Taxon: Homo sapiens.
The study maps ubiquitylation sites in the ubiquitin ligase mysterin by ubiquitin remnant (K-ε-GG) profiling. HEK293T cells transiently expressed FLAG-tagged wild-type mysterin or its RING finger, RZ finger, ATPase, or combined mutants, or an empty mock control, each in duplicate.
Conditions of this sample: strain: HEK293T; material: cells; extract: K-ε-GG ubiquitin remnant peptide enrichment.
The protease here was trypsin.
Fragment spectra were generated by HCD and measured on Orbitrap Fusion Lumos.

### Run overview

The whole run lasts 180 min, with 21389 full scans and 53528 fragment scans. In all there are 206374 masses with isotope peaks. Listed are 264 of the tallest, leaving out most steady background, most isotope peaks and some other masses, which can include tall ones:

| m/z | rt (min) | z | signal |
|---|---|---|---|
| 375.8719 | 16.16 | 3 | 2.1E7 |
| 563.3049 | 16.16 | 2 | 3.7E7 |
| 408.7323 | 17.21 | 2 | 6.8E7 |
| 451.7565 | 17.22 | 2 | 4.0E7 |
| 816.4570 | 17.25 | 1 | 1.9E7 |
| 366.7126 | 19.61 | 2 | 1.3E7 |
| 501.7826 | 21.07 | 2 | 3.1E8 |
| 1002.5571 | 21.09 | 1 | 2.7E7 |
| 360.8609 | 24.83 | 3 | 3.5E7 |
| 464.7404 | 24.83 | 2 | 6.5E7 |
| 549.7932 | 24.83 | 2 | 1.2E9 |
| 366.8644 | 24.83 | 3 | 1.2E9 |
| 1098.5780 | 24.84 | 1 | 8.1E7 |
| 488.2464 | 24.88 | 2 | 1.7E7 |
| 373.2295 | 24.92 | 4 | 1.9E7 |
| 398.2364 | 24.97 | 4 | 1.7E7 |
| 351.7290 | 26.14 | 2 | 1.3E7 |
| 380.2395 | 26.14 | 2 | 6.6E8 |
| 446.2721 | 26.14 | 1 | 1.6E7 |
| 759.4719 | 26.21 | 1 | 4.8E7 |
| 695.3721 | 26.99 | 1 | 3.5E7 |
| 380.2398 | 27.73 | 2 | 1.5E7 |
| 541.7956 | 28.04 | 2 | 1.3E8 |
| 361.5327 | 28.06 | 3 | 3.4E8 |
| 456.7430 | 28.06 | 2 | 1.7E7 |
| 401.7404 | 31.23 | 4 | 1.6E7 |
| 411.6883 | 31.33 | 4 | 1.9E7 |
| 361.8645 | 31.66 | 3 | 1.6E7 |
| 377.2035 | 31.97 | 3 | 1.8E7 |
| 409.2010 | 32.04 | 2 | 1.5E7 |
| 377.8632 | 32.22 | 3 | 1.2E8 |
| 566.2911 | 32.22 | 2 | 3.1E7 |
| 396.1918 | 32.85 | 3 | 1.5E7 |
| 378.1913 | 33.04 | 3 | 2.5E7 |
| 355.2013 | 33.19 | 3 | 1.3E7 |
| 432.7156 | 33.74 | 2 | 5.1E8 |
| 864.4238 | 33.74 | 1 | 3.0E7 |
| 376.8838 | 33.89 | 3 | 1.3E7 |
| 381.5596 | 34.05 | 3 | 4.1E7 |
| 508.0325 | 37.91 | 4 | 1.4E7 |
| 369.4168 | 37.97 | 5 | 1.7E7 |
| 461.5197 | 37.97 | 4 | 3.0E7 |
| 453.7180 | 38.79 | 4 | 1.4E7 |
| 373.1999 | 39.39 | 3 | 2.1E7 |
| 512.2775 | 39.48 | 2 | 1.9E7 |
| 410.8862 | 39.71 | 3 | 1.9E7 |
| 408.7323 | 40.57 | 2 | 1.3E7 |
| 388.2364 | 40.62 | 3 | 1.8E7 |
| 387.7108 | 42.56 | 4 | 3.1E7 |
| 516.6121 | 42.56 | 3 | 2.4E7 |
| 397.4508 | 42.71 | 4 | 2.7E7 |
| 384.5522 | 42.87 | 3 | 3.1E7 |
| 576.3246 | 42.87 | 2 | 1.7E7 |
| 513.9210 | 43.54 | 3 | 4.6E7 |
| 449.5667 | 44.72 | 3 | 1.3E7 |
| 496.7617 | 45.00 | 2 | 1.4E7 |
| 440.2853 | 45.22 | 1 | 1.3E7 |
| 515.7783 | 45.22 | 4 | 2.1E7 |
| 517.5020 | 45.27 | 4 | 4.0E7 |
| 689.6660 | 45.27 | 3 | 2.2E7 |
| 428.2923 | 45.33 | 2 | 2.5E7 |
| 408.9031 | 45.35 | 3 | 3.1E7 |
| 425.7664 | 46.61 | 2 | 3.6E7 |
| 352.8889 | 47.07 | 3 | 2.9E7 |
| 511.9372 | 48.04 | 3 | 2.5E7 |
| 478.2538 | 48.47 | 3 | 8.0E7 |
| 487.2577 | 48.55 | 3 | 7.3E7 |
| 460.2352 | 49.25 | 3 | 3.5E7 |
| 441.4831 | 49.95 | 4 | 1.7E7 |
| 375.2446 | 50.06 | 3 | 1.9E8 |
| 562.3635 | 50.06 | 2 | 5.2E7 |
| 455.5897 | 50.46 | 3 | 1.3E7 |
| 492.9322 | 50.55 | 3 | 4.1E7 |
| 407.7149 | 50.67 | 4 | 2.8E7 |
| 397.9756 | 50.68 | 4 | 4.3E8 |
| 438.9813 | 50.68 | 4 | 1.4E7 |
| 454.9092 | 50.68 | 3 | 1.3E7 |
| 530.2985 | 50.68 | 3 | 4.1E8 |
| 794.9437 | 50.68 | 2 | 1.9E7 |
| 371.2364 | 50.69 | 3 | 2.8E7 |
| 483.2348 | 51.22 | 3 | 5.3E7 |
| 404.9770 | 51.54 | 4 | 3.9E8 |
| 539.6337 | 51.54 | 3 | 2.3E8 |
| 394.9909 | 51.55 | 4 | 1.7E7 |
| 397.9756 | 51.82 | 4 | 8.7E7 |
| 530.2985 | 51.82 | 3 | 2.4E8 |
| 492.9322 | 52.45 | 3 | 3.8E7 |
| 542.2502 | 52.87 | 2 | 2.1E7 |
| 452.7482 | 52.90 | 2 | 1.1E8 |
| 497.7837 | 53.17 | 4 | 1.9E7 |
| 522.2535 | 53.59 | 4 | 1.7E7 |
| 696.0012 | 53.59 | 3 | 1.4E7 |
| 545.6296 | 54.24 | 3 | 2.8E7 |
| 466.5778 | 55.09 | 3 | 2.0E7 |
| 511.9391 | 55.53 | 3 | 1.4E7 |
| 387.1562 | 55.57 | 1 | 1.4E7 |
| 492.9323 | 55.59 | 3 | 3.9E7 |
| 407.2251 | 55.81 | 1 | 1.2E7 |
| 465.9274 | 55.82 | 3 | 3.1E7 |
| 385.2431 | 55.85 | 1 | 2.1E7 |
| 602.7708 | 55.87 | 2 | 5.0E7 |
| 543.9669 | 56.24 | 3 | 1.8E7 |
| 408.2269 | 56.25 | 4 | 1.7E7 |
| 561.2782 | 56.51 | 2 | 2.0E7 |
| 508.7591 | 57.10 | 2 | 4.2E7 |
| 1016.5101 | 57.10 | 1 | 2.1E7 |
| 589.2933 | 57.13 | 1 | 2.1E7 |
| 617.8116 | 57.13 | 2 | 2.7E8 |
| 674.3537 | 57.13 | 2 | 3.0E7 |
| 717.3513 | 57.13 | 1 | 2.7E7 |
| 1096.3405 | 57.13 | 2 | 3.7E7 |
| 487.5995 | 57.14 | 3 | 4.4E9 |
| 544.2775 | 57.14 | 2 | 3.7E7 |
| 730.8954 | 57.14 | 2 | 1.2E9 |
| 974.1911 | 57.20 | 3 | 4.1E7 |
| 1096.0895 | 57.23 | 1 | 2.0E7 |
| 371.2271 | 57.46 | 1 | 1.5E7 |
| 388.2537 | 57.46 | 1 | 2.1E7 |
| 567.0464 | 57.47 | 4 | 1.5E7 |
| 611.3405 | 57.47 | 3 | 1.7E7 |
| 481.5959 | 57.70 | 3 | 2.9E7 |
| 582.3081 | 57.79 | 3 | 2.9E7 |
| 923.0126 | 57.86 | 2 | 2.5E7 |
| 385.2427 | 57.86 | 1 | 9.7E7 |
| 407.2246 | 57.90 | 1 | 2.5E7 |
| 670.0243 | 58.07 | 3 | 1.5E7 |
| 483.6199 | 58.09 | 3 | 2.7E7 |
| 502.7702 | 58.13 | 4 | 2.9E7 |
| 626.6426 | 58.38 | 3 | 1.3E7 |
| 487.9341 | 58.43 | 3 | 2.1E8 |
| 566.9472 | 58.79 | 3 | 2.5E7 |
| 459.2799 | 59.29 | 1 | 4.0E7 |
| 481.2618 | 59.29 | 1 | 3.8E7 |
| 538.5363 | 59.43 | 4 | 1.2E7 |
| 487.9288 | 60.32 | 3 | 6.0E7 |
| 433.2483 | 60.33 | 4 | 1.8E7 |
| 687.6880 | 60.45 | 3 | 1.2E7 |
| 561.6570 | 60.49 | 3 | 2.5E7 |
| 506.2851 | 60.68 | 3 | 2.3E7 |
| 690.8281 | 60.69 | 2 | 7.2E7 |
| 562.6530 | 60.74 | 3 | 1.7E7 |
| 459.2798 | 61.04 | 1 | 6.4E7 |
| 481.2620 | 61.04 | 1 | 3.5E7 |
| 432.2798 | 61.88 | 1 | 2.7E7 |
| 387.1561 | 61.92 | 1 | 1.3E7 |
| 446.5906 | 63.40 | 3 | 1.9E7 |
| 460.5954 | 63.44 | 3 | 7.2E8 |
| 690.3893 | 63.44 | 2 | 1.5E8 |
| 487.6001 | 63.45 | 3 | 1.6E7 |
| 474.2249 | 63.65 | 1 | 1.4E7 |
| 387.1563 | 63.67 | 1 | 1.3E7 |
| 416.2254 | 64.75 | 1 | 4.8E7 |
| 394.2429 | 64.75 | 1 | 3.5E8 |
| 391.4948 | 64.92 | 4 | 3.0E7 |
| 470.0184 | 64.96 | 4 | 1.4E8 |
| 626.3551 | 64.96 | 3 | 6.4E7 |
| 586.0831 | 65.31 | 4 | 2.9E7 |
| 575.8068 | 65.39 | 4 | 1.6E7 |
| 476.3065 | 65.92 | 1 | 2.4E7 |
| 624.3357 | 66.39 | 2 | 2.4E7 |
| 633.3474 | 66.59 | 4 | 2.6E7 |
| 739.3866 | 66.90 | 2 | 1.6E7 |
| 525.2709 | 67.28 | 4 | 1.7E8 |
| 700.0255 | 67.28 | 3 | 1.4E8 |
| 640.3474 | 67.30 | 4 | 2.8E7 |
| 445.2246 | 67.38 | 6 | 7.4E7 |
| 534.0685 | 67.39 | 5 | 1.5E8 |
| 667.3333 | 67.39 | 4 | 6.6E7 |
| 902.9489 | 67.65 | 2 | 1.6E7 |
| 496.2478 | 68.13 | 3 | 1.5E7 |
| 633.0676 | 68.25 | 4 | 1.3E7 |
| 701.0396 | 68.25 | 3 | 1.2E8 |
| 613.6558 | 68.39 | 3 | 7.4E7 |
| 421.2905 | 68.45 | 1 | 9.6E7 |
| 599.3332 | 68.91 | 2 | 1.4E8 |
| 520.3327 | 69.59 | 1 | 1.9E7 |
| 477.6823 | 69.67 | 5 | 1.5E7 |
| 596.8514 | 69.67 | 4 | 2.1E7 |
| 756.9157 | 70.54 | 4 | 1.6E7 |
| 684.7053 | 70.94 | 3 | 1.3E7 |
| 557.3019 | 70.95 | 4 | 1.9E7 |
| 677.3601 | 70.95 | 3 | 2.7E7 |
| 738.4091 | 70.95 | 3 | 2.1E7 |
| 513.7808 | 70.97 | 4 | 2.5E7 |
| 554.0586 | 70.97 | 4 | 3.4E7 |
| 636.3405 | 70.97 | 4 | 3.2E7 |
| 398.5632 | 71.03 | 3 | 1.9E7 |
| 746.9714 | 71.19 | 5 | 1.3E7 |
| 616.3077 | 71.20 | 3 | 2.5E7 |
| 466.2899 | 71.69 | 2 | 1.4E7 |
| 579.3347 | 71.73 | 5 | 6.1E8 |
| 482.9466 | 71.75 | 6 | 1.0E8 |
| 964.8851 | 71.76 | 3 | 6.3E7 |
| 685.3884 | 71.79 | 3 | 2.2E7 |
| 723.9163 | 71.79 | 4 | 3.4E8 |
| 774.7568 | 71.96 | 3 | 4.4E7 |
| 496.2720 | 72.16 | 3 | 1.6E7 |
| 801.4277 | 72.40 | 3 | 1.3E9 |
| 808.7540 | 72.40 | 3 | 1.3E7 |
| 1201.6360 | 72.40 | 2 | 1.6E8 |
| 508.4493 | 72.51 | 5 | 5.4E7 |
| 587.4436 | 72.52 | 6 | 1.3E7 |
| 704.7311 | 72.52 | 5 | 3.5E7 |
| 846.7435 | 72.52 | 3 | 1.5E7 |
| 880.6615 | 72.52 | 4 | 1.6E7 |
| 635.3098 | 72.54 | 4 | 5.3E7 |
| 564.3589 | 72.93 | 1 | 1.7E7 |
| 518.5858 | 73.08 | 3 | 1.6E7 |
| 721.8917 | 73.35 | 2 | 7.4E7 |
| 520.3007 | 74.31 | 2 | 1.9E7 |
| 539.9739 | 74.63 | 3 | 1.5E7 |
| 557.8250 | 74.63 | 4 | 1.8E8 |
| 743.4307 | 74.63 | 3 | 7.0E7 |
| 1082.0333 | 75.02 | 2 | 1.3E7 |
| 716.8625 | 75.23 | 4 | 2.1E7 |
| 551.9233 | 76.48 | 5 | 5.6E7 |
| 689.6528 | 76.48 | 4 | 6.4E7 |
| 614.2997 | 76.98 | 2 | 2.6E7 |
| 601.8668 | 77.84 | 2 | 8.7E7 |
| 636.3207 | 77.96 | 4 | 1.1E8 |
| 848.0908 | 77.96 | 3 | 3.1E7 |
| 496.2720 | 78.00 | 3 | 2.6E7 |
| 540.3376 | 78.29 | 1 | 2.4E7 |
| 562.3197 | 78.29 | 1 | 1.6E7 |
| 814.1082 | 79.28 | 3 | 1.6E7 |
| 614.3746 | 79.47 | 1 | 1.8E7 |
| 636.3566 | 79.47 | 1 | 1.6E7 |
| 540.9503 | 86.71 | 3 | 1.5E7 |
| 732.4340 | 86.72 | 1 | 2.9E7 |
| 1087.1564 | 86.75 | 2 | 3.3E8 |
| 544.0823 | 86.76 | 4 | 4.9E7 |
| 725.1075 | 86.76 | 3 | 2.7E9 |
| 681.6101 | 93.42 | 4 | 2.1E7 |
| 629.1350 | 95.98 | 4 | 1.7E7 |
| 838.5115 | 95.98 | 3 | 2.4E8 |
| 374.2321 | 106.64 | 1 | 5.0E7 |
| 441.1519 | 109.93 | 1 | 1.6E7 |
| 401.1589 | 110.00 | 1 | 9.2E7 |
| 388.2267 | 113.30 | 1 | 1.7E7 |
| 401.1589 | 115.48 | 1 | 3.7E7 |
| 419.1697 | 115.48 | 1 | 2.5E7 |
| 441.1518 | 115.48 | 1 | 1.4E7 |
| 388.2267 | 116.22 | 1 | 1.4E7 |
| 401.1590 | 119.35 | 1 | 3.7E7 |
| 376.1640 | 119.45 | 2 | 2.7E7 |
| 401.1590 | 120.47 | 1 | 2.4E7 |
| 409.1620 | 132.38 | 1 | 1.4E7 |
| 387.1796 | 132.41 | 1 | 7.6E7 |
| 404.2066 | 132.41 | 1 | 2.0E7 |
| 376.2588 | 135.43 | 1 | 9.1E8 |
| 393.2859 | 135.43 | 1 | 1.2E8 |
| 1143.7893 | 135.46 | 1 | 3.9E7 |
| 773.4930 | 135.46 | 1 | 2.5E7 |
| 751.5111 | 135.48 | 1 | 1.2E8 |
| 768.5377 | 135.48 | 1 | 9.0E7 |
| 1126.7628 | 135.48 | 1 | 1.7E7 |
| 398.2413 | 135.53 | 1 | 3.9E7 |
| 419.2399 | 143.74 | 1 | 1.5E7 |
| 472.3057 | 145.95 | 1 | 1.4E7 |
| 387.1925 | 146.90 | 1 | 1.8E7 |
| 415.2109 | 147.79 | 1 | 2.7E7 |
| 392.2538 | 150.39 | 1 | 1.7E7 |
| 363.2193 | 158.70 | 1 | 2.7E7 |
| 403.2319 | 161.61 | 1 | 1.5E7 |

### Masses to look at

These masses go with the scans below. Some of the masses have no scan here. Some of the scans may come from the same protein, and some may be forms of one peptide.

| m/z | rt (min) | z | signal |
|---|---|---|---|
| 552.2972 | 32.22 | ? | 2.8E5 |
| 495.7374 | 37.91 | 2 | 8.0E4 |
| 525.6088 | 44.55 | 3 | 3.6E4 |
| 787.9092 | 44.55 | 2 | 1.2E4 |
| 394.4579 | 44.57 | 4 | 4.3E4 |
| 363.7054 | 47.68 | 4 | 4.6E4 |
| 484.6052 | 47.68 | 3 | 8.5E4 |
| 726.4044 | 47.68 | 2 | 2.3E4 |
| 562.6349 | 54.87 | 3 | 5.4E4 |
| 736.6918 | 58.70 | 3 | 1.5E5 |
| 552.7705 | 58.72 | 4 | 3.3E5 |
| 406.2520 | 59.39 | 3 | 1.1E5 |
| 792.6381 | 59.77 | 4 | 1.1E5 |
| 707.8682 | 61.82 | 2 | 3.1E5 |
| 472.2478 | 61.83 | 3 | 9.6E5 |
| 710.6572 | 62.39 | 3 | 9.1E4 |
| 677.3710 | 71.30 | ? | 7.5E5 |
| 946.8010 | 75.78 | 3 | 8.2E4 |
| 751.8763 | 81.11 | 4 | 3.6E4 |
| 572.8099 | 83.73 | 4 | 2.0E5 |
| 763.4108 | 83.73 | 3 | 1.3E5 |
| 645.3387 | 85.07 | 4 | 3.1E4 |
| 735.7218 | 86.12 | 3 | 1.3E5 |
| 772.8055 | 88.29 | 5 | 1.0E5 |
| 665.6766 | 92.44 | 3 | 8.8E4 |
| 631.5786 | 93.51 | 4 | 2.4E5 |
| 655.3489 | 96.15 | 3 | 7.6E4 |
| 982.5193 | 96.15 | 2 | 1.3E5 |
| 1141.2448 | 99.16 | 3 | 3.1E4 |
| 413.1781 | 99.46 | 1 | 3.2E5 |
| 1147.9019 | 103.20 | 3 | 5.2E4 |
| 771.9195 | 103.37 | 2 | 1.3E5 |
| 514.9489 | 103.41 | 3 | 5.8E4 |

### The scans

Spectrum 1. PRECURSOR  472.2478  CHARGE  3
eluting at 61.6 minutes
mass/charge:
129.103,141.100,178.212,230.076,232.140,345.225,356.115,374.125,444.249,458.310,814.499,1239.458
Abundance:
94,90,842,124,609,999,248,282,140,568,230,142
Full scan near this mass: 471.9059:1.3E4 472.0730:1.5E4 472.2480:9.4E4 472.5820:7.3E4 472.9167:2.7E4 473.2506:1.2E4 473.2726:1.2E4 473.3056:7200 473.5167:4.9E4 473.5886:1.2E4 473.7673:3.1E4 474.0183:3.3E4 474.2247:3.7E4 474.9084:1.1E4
Assignment: NDEELNK[GG]LLGR
Certainty: 99%
Alternative assignments: -
Source protein: Histone H2A type 1-B/E (H2AC4, P04908) (or a close relative)
Marked peaks: 232.140: y2 +GR, 345.225: y3 +L, 458.310: y4 +L, 814.499: y6 +NK[GG], 230.076: b2 +ND

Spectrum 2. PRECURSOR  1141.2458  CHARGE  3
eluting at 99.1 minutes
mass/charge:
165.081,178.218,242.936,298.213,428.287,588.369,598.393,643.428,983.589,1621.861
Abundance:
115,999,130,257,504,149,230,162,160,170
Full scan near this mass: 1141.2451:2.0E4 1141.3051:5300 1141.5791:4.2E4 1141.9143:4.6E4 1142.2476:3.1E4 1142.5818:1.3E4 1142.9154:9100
Assignment: AILVVFANK[GG]QDMEQAMTSSEMANSLGLPALK
Certainty: 60%
Alternative assignments: -
Source protein: ADP-ribosylation factor-like protein 1 (ARL1, P40616), if the peptide is right
Marked peaks: 428.287: y4, 598.393: y6 +GL, 983.589: y10, 298.213: b3 +AIL

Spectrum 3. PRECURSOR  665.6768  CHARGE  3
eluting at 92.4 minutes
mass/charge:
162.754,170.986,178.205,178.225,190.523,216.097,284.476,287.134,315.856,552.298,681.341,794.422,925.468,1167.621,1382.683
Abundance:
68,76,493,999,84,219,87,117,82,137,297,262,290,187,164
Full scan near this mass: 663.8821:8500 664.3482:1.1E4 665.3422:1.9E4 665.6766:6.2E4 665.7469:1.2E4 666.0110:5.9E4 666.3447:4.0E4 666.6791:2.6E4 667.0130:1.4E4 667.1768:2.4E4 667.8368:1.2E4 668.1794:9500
Assignment: TNALNVSQK[GG]MIEMFVR
Certainty: 99%
Alternative assignments: -
Source protein: BRISC and BRCA1-A complex member 1 (BABAM1, Q9NWV8)
Marked peaks: 552.298: y4, 681.341: y5 +E, 794.422: y6 +I, 925.468: y7 +M, 1167.621: y8 +K[GG], 1382.683: y10 +SQ, 216.097: b2 +TN, 287.134: b3 +A

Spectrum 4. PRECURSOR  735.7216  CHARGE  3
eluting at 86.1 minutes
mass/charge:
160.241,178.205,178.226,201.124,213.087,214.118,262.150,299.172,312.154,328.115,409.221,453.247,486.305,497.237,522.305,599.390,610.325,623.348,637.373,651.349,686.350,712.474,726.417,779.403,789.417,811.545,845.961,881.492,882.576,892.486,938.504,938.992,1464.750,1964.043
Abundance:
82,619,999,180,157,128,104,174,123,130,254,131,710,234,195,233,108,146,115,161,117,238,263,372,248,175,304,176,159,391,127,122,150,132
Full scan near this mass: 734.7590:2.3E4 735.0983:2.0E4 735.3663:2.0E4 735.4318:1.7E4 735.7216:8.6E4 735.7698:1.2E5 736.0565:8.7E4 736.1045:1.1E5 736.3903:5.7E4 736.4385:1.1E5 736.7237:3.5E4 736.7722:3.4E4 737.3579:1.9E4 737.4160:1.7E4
Assignment: ETVNALISDQK[GG]LQEIFSR
Certainty: 99%
Alternative assignments: -
Source protein: Lysine-specific demethylase 3B (KDM3B, Q7LBC6)
Marked peaks: 262.150: y2 +SR, 409.221: y3 +F, 522.305: y4 +I, 651.349: y5 +E, 779.403: y6 +Q, 892.486: y7 +L, 1464.750: y11, 789.417: y12(2+) +I, 845.961: y13(2+) +L, 881.492: y14(2+) +A, 938.504: y15(2+) +N, 213.087: b2-H2O, 312.154: b3-H2O, 497.237: b5-H2O, 610.325: b6-H2O, 299.172: int. NAL

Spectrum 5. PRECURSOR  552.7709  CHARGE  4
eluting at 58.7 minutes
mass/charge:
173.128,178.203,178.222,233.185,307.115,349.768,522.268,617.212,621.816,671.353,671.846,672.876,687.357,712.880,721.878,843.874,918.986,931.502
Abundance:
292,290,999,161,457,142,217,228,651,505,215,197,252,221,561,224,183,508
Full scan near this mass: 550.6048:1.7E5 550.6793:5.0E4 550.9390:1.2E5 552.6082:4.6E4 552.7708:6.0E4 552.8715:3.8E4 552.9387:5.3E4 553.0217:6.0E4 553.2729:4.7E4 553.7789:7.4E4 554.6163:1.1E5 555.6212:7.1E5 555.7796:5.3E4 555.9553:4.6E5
Assignment: DGTESYLTVSSHPNSLMK[GG]K
Certainty: 45%
Alternative assignments: DGTESYLTVSSHPNSLMKK[GG] (confidence 10%)
Source protein: Serine/threonine-protein kinase PLK1 (PLK1, P53350), if the peptide is right
Marked peaks (top candidate): 931.502: y7, 621.816: y10(2+) +SSH, 671.353: y11(2+) +V, 721.878: y12(2+) +T, 712.880: y12-H2O(2+)

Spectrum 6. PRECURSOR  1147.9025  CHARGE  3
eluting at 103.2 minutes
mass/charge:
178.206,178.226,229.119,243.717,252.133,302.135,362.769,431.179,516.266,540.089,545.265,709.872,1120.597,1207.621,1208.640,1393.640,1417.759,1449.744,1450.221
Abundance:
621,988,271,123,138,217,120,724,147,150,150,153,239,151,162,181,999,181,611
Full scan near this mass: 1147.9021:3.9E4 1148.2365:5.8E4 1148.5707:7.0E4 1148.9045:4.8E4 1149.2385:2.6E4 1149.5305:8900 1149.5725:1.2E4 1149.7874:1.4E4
Assignment: SDVEIPATVTAFSFEDDTVPLSPLK[GG]YMAQR
Certainty: 60%
Alternative assignments: -
Source protein: Gamma-adducin (ADD3, Q9UEY8), if the peptide is right
Marked peaks: 1120.597: y8, 1207.621: y9 +S, 1417.759: y11 +PL, 1449.744: y25(2+), 302.135: b3 +SDV, 431.179: b4 +E

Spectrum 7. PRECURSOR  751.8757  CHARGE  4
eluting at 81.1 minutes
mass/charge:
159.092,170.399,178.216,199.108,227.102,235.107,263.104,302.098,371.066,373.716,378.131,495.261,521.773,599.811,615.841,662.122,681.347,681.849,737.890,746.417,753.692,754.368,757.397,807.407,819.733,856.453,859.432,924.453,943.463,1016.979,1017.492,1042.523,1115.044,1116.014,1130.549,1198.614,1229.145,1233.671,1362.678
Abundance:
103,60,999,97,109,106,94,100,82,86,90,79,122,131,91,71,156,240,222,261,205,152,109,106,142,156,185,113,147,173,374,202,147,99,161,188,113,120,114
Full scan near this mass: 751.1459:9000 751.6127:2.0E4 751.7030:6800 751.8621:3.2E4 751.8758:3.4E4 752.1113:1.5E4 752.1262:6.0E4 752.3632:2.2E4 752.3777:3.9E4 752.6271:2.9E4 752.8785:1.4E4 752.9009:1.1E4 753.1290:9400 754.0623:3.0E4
Assignment: VK[GG]IYQPEGEEGWLYGVVSHQDSITR
Certainty: 90%
Alternative assignments: -
Source protein: Lysine-specific demethylase 3B (KDM3B, Q7LBC6)
Marked peaks: 943.463: y8, 1042.523: y9 +V, 521.773: y9(2+), 1198.614: y11 +GV, 599.811: y11(2+), 681.347: y12(2+) +Y, 737.890: y13(2+) +L, 859.432: y15(2+) +GW, 1016.979: y18(2+) +GEE, 753.692: y20(3+) +PE, 746.417: b5, 373.716: b5(2+), 159.092: immonium W, 681.849: y12(2+) iso1

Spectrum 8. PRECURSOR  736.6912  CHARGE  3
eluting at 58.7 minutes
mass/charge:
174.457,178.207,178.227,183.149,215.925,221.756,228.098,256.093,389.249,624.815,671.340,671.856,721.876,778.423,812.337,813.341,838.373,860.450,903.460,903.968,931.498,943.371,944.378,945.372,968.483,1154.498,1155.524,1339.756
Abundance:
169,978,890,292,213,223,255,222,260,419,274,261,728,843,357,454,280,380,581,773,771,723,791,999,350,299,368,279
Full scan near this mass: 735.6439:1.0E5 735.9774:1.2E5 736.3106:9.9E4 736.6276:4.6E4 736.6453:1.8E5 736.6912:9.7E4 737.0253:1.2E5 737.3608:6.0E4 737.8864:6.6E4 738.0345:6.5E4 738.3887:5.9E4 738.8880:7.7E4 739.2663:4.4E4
Assignment: DGTESYLTVSSHPNSLMK[GG]K
Certainty: 70%
Alternative assignments: DGTESYLTVSSHPNSLMKK[GG] (confidence 20%)
Source protein: Serine/threonine-protein kinase PLK1 (PLK1, P53350)
Marked peaks (top candidate): 389.249: y2 +K[GG]K, 931.498: y7, 671.340: y11(2+), 721.876: y12(2+) +T, 778.423: y13(2+) +L, 903.460: y15(2+) +SY, 256.093: b3-H2O, 903.968: y15(2+) iso1

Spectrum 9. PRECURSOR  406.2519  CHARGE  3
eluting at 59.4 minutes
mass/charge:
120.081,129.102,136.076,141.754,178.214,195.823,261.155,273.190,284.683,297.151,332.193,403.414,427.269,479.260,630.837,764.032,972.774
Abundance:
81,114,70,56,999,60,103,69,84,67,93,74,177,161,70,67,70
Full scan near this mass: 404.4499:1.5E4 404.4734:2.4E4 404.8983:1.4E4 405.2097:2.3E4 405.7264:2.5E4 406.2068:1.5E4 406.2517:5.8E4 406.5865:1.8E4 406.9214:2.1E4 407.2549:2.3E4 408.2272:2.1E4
Assignment: K[GG]AILVVFANK
Certainty: 90%
Alternative assignments: -
Source protein: ADP-ribosylation factor-like protein 1 (ARL1, P40616)
Marked peaks: 261.155: y2 +NK, 332.193: y3 +A, 479.260: y4 +F, 427.269: b3 +K[GG]AI, 129.102: y1-H2O, 297.151: b2-NH3, 120.081: immonium F

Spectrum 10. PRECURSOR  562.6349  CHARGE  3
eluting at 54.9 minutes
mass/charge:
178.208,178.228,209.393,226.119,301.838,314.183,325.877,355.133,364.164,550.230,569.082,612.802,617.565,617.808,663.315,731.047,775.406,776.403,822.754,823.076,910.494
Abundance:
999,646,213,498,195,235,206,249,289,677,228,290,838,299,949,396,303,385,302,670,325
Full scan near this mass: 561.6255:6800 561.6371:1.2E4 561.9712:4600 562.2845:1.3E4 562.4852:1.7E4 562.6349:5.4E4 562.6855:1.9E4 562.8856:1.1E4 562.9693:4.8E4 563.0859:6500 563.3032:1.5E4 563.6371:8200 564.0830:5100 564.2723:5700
Assignment: DK[GG]PLKDVIIADC[Carbamidomethyl]GK
Certainty: 45%
Alternative assignments: DKPLK[GG]DVIIADC[Carbamidomethyl]GK (confidence 45%)
Source protein: Peptidyl-prolyl cis-trans isomerase B (PPIB, P23284)
Marked peaks (top candidate): 364.164: y3 +C[Carbamidomethyl]GK, 550.230: y5 +AD, 663.315: y6 +I, 776.403: y7 +I, 910.494: b7

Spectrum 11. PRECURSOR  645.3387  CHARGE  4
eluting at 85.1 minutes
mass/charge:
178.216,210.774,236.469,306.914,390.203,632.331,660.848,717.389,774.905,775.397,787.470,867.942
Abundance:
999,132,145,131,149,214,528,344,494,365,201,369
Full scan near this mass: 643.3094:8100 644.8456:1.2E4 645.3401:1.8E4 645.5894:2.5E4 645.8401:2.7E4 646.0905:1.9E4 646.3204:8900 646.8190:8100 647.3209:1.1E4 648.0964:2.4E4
Assignment: NLK[GG]FQVWDLGGQTSIRPYWR
Certainty: 90%
Alternative assignments: -
Source protein: ADP-ribosylation factor-like protein 1 (ARL1, P40616)
Marked peaks: 632.331: y10(2+), 660.848: y11(2+) +G, 717.389: y12(2+) +L, 774.905: y13(2+) +D, 867.942: y14(2+) +W

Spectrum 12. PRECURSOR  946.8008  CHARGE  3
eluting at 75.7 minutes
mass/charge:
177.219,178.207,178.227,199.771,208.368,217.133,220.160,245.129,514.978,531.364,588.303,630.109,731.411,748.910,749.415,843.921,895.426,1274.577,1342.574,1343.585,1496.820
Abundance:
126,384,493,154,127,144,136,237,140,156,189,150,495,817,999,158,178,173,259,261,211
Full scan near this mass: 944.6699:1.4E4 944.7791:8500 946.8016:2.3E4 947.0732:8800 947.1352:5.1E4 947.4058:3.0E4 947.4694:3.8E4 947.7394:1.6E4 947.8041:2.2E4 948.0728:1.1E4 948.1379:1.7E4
Assignment: PFLTESYSSSQDPPEK[GG]SIPIC[Carbamidomethyl]TLK
Certainty: 60%
Alternative assignments: -
Source protein: Ubiquitin-like modifier-activating enzyme 1 (UBA1, P22314), if the peptide is right
Marked peaks: 731.411: y6, 1496.820: y12, 748.910: y12(2+), 245.129: b2 +PF, 588.303: b5 +LTE, 1342.574: b12, 217.133: a2, 749.415: y12(2+) iso1, 1343.585: b12 iso1

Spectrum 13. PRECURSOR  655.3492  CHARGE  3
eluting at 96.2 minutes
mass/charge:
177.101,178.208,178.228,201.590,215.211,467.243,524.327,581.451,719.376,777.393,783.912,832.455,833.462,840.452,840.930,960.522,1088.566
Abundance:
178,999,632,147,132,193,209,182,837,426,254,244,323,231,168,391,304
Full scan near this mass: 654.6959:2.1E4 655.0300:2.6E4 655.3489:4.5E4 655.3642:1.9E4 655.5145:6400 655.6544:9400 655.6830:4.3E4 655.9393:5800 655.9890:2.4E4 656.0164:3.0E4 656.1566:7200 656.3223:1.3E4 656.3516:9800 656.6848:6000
Assignment: [Gln->pyro-Glu]-QK[GG]YFLVGAGAIGC[Carbamidomethyl]ELLK
Certainty: 90%
Alternative assignments: -
Source protein: Ubiquitin-like modifier-activating enzyme 1 (UBA1, P22314)
Marked peaks: 719.376: y6, 832.455: y7 +I, 960.522: y9 +GA, 1088.566: y11 +GA, 777.393: b5, 467.243: b7(2+) +VG

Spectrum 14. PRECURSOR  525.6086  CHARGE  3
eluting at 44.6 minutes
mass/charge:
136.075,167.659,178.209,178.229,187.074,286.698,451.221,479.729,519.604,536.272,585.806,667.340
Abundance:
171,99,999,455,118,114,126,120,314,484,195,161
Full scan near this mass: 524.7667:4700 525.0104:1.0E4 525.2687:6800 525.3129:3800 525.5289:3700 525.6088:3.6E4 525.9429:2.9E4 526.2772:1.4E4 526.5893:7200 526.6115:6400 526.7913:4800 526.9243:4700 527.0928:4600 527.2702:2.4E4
Assignment: QLYVLGHEAM[Oxidation]K[GG]R
Certainty: 90%
Alternative assignments: -
Source protein: Ubiquitin-like modifier-activating enzyme 1 (UBA1, P22314)
Marked peaks: 451.221: y6(2+), 479.729: y7(2+) +G, 536.272: y8(2+) +L, 585.806: y9(2+) +V, 667.340: y10(2+) +Y, 519.604: prec-H2O(3+), 136.075: immonium Y

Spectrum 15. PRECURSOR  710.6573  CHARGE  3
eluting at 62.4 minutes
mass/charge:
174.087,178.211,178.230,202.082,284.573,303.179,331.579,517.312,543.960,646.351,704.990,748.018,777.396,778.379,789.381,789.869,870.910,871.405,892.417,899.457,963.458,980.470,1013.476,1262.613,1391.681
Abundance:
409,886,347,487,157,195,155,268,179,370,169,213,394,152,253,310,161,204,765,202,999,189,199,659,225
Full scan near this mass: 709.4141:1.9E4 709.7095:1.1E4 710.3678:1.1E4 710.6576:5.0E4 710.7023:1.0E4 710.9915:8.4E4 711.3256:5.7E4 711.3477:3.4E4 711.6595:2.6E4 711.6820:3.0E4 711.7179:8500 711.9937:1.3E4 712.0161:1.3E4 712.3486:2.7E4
Assignment: NSSTYWEGK[GG]ADMETLQR
Certainty: 99%
Alternative assignments: -
Source protein: Threonine--tRNA ligase 1, cytoplasmic (TARS1, P26639)
Marked peaks: 303.179: y2 +QR, 517.312: y4 +TL, 646.351: y5 +E, 777.396: y6 +M, 892.417: y7 +D, 963.458: y8 +A, 1262.613: y10 +GK[GG], 1391.681: y11 +E, 789.381: y12(2+) +W, 870.910: y13(2+) +Y, 202.082: b2 +NS, 174.087: a2, 704.990: prec-NH3(3+), 871.405: y13(2+) iso1

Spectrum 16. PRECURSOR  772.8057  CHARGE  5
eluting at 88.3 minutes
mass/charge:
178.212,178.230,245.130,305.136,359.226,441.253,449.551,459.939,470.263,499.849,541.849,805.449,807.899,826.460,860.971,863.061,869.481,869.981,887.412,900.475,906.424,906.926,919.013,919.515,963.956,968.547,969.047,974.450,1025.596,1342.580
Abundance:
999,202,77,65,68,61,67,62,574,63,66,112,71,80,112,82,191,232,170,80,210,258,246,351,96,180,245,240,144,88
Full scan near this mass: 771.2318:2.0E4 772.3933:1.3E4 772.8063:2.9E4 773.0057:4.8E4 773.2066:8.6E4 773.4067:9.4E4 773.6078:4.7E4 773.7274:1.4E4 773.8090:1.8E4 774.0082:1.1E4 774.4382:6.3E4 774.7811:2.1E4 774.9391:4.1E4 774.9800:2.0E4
Assignment: KPLLESGTLGTK[GG]GNVQVVIPFLTESYSSSQDPPEK
Certainty: 60%
Alternative assignments: K[GG]PLLESGTLGTKGNVQVVIPFLTESYSSSQDPPEK (confidence 30%)
Source protein: Ubiquitin-like modifier-activating enzyme 1 (UBA1, P22314)
Marked peaks (top candidate): 470.263: y4, 887.412: y8, 974.450: y9 +S, 906.424: y16(2+), 826.460: b8, 805.449: b15(2+), 869.481: b16(2+) +Q, 919.013: b17(2+) +V, 968.547: b18(2+) +V, 860.971: b16-NH3(2+), 869.981: b16(2+) iso1, 906.926: y16(2+) iso1, 919.515: b17(2+) iso1, 969.047: b18(2+) iso1

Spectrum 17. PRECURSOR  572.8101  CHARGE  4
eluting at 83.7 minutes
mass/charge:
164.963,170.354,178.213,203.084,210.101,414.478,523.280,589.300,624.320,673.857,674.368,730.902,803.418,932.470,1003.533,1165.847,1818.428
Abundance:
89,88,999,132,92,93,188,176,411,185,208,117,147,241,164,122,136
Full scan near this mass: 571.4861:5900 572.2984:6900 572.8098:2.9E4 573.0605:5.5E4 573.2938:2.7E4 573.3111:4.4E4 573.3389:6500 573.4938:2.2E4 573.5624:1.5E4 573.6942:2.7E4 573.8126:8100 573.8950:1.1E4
Assignment: IGISK[GG]SELVAMLEEEELRK
Certainty: 90%
Alternative assignments: -
Source protein: ADP-ribosylation factor-like protein 1 (ARL1, P40616)
Marked peaks: 932.470: y7, 523.280: y8(2+) +L, 624.320: y10(2+) +AM, 673.857: y11(2+) +V

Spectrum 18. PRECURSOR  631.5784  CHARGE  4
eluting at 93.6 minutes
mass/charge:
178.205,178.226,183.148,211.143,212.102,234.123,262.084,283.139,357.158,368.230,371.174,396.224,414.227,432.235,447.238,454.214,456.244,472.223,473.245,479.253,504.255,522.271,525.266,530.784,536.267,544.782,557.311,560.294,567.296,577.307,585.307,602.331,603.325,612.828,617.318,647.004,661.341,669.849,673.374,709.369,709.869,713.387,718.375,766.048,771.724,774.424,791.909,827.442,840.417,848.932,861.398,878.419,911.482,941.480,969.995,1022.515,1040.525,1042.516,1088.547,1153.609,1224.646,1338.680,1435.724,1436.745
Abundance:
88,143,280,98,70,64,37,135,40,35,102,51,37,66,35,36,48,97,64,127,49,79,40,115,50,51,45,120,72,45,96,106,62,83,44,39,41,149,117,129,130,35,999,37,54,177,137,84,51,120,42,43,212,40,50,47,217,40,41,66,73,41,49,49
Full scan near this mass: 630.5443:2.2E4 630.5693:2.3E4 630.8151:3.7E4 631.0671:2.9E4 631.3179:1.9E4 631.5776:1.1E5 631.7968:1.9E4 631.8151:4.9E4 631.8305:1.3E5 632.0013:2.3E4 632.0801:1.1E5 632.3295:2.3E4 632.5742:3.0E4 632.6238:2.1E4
Assignment: PIC[Carbamidomethyl]TLK[GG]NFPNAIEHTLQWAR
Certainty: 99%
Alternative assignments: -
Source protein: Ubiquitin-like modifier-activating enzyme 1 (UBA1, P22314)
Marked peaks: 432.235: y3 +WAR, 560.294: y4 +Q, 673.374: y5 +L, 774.424: y6 +T, 911.482: y7 +H, 456.244: y7(2+), 1040.525: y8 +E, 1153.609: y9 +I, 577.307: y9(2+), 1224.646: y10 +A, 612.828: y10(2+), 1338.680: y11 +N, 669.849: y11(2+), 1435.724: y12 +P, 718.375: y12(2+), 479.253: y12(3+), 791.909: y13(2+) +F, 848.932: y14(2+) +N, 969.995: y15(2+) +K[GG], 647.004: y15(3+), 771.724: y18(3+) +C[Carbamidomethyl]TL, 211.143: b2 +PI, 371.174: b3 +C[Carbamidomethyl], 472.223: b4 +T, 585.307: b5 +L, 827.442: b6 +K[GG], 414.227: b6(2+), 941.480: b7 +N, 1088.547: b8 +F, 544.782: b8(2+), 447.238: y7-H2O(2+), 1022.515: y8-H2O, 661.341: y11-NH3(2+), 709.369: y12-H2O(2+), 709.869: y12-NH3(2+), 840.417: y14-NH3(2+), 454.214: b4-H2O, 567.296: b5-H2O, 536.267: b8-NH3(2+), 183.148: a2, 557.311: a5, 212.102: int. PN, 262.084: int. C[Carbamidomethyl]T, 283.139: int. PNA, 396.224: int. PNAI, 504.255: int. K[GG]NF, 525.266: int. PNAIE

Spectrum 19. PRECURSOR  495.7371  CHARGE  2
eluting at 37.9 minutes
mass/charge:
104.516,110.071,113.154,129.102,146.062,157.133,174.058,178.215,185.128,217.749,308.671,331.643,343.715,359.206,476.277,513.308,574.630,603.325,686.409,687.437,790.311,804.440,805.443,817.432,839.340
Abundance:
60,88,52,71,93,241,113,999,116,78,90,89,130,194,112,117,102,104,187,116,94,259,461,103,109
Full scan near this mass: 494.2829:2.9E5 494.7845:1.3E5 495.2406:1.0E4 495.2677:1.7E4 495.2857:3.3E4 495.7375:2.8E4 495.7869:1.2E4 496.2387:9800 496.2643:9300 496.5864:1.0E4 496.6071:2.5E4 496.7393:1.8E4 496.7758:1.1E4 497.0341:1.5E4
Assignment: unidentified

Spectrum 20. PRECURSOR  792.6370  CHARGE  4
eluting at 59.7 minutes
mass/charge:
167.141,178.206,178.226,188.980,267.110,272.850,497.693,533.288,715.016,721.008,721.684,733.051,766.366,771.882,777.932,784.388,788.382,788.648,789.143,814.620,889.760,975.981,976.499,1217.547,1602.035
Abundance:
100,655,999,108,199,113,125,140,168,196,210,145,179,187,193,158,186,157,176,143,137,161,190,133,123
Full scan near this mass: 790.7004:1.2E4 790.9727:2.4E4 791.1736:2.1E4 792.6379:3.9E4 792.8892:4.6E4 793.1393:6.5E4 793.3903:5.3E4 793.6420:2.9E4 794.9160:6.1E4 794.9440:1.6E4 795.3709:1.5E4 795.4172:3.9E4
Assignment: not identified

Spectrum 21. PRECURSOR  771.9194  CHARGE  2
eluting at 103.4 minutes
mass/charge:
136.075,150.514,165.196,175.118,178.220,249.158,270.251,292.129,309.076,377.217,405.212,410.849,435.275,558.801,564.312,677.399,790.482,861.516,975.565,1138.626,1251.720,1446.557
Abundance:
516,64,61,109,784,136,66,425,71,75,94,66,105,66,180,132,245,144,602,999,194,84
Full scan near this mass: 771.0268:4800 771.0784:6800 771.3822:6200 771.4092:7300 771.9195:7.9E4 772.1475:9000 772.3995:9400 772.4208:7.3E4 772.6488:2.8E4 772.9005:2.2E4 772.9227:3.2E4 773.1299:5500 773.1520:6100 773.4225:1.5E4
Assignment: GAYIYNALIEFIR
Certainty: 99%
Alternative assignments: -
Source protein: Threonine--tRNA ligase 1, cytoplasmic (TARS1, P26639)
Marked peaks: 175.118: y1 +R, 435.275: y3 +FI, 564.312: y4 +E, 677.399: y5 +I, 790.482: y6 +L, 861.516: y7 +A, 975.565: y8 +N, 1138.626: y9 +Y, 1251.720: y10 +I, 292.129: b3 +GAY, 405.212: b4 +I, 377.217: a4, 136.075: immonium Y

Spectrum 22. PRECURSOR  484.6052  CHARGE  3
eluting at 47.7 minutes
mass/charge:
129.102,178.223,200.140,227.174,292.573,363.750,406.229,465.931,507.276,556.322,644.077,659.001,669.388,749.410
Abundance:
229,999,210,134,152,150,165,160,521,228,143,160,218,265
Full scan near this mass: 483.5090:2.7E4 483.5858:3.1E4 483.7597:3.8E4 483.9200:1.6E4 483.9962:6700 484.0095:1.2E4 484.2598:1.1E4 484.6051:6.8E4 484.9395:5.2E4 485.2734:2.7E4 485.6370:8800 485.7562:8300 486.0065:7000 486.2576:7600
Assignment: KWQIFK[GG]TSATK
Certainty: 90%
Alternative assignments: -
Source protein: ADP-ribosylation factor-like protein 1 (ARL1, P40616)
Marked peaks: 406.229: y4, 507.276: y5 +T, 749.410: y6 +K[GG], 556.322: b4, 129.102: y1-H2O

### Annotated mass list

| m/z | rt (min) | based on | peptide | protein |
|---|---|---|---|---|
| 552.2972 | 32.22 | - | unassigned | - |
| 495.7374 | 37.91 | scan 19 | unassigned | - |
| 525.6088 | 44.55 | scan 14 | QLYVLGHEAM[Oxidation]K[GG]R | UBA1 |
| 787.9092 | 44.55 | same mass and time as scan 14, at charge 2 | QLYVLGHEAM[Oxidation]K[GG]R | UBA1 |
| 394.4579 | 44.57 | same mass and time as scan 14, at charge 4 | QLYVLGHEAM[Oxidation]K[GG]R | UBA1 |
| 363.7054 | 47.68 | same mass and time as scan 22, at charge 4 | KWQIFK[GG]TSATK | ARL1 |
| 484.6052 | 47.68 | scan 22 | KWQIFK[GG]TSATK | ARL1 |
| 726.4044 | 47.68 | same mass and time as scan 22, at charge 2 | KWQIFK[GG]TSATK | ARL1 |
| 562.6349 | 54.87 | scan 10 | DK[GG]PLKDVIIADC[Carbamidomethyl]GK (site uncertain) | PPIB |
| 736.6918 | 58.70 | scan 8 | DGTESYLTVSSHPNSLMK[GG]K (site uncertain) | PLK1 |
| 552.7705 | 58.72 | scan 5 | DGTESYLTVSSHPNSLMK[GG]K (only a guess) | PLK1, if the peptide is right |
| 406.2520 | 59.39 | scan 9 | K[GG]AILVVFANK | ARL1 |
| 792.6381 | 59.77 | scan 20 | unassigned | - |
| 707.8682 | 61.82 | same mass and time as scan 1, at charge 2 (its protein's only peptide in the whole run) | NDEELNK[GG]LLGR | H2AC4 (or a close relative) (rests on one peptide) |
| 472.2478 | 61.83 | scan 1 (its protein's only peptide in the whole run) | NDEELNK[GG]LLGR | H2AC4 (or a close relative) (rests on one peptide) |
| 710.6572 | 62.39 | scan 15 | NSSTYWEGK[GG]ADMETLQR | TARS1 |
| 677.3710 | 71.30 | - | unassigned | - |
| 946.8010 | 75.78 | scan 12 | PFLTESYSSSQDPPEK[GG]SIPIC[Carbamidomethyl]TLK (uncertain) | UBA1, if the peptide is right |
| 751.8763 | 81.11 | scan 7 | VK[GG]IYQPEGEEGWLYGVVSHQDSITR | KDM3B |
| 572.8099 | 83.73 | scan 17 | IGISK[GG]SELVAMLEEEELRK | ARL1 |
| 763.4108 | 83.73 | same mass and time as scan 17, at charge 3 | IGISK[GG]SELVAMLEEEELRK | ARL1 |
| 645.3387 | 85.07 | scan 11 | NLK[GG]FQVWDLGGQTSIRPYWR | ARL1 |
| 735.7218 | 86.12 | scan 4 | ETVNALISDQK[GG]LQEIFSR | KDM3B |
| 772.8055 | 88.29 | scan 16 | KPLLESGTLGTK[GG]GNVQVVIPFLTESYSSSQDPPEK (site uncertain) | UBA1 |
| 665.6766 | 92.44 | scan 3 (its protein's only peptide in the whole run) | TNALNVSQK[GG]MIEMFVR | BABAM1 (rests on one peptide) |
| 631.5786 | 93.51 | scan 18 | PIC[Carbamidomethyl]TLK[GG]NFPNAIEHTLQWAR | UBA1 |
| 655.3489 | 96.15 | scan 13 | [Gln->pyro-Glu]-QK[GG]YFLVGAGAIGC[Carbamidomethyl]ELLK | UBA1 |
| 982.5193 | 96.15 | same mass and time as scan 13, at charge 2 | [Gln->pyro-Glu]-QK[GG]YFLVGAGAIGC[Carbamidomethyl]ELLK | UBA1 |
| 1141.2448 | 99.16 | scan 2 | AILVVFANK[GG]QDMEQAMTSSEMANSLGLPALK (uncertain) | ARL1, if the peptide is right |
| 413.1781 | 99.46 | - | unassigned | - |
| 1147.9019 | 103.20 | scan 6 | SDVEIPATVTAFSFEDDTVPLSPLK[GG]YMAQR (uncertain) | ADD3, if the peptide is right |
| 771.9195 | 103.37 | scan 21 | GAYIYNALIEFIR | TARS1 |
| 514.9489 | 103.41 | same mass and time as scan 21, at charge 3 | GAYIYNALIEFIR | TARS1 |

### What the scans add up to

- Scans 4 and 7: 2 peptides of Lysine-specific demethylase 3B (KDM3B, Q7LBC6). These scans cover residues 176-193 and 203-227 of its 1761 residues.
- Scans 9, 11, 17 and 22: 4 peptides of ADP-ribosylation factor-like protein 1 (ARL1, P40616). These scans cover residues 60-79, 100-127 and 152-162 of its 181 residues. Scan 2 may belong here too.
- Scans 13, 14, 16 and 18: 4 peptides of Ubiquitin-like modifier-activating enzyme 1 (UBA1, P22314). These scans cover residues 58-69, 469-485, 593-627 and 630-649 of its 1058 residues. Scan 12 may belong here too.
- Scans 15 and 21: 2 peptides of Threonine--tRNA ligase 1, cytoplasmic (TARS1, P26639). These scans cover residues 280-296 and 349-361 of its 723 residues.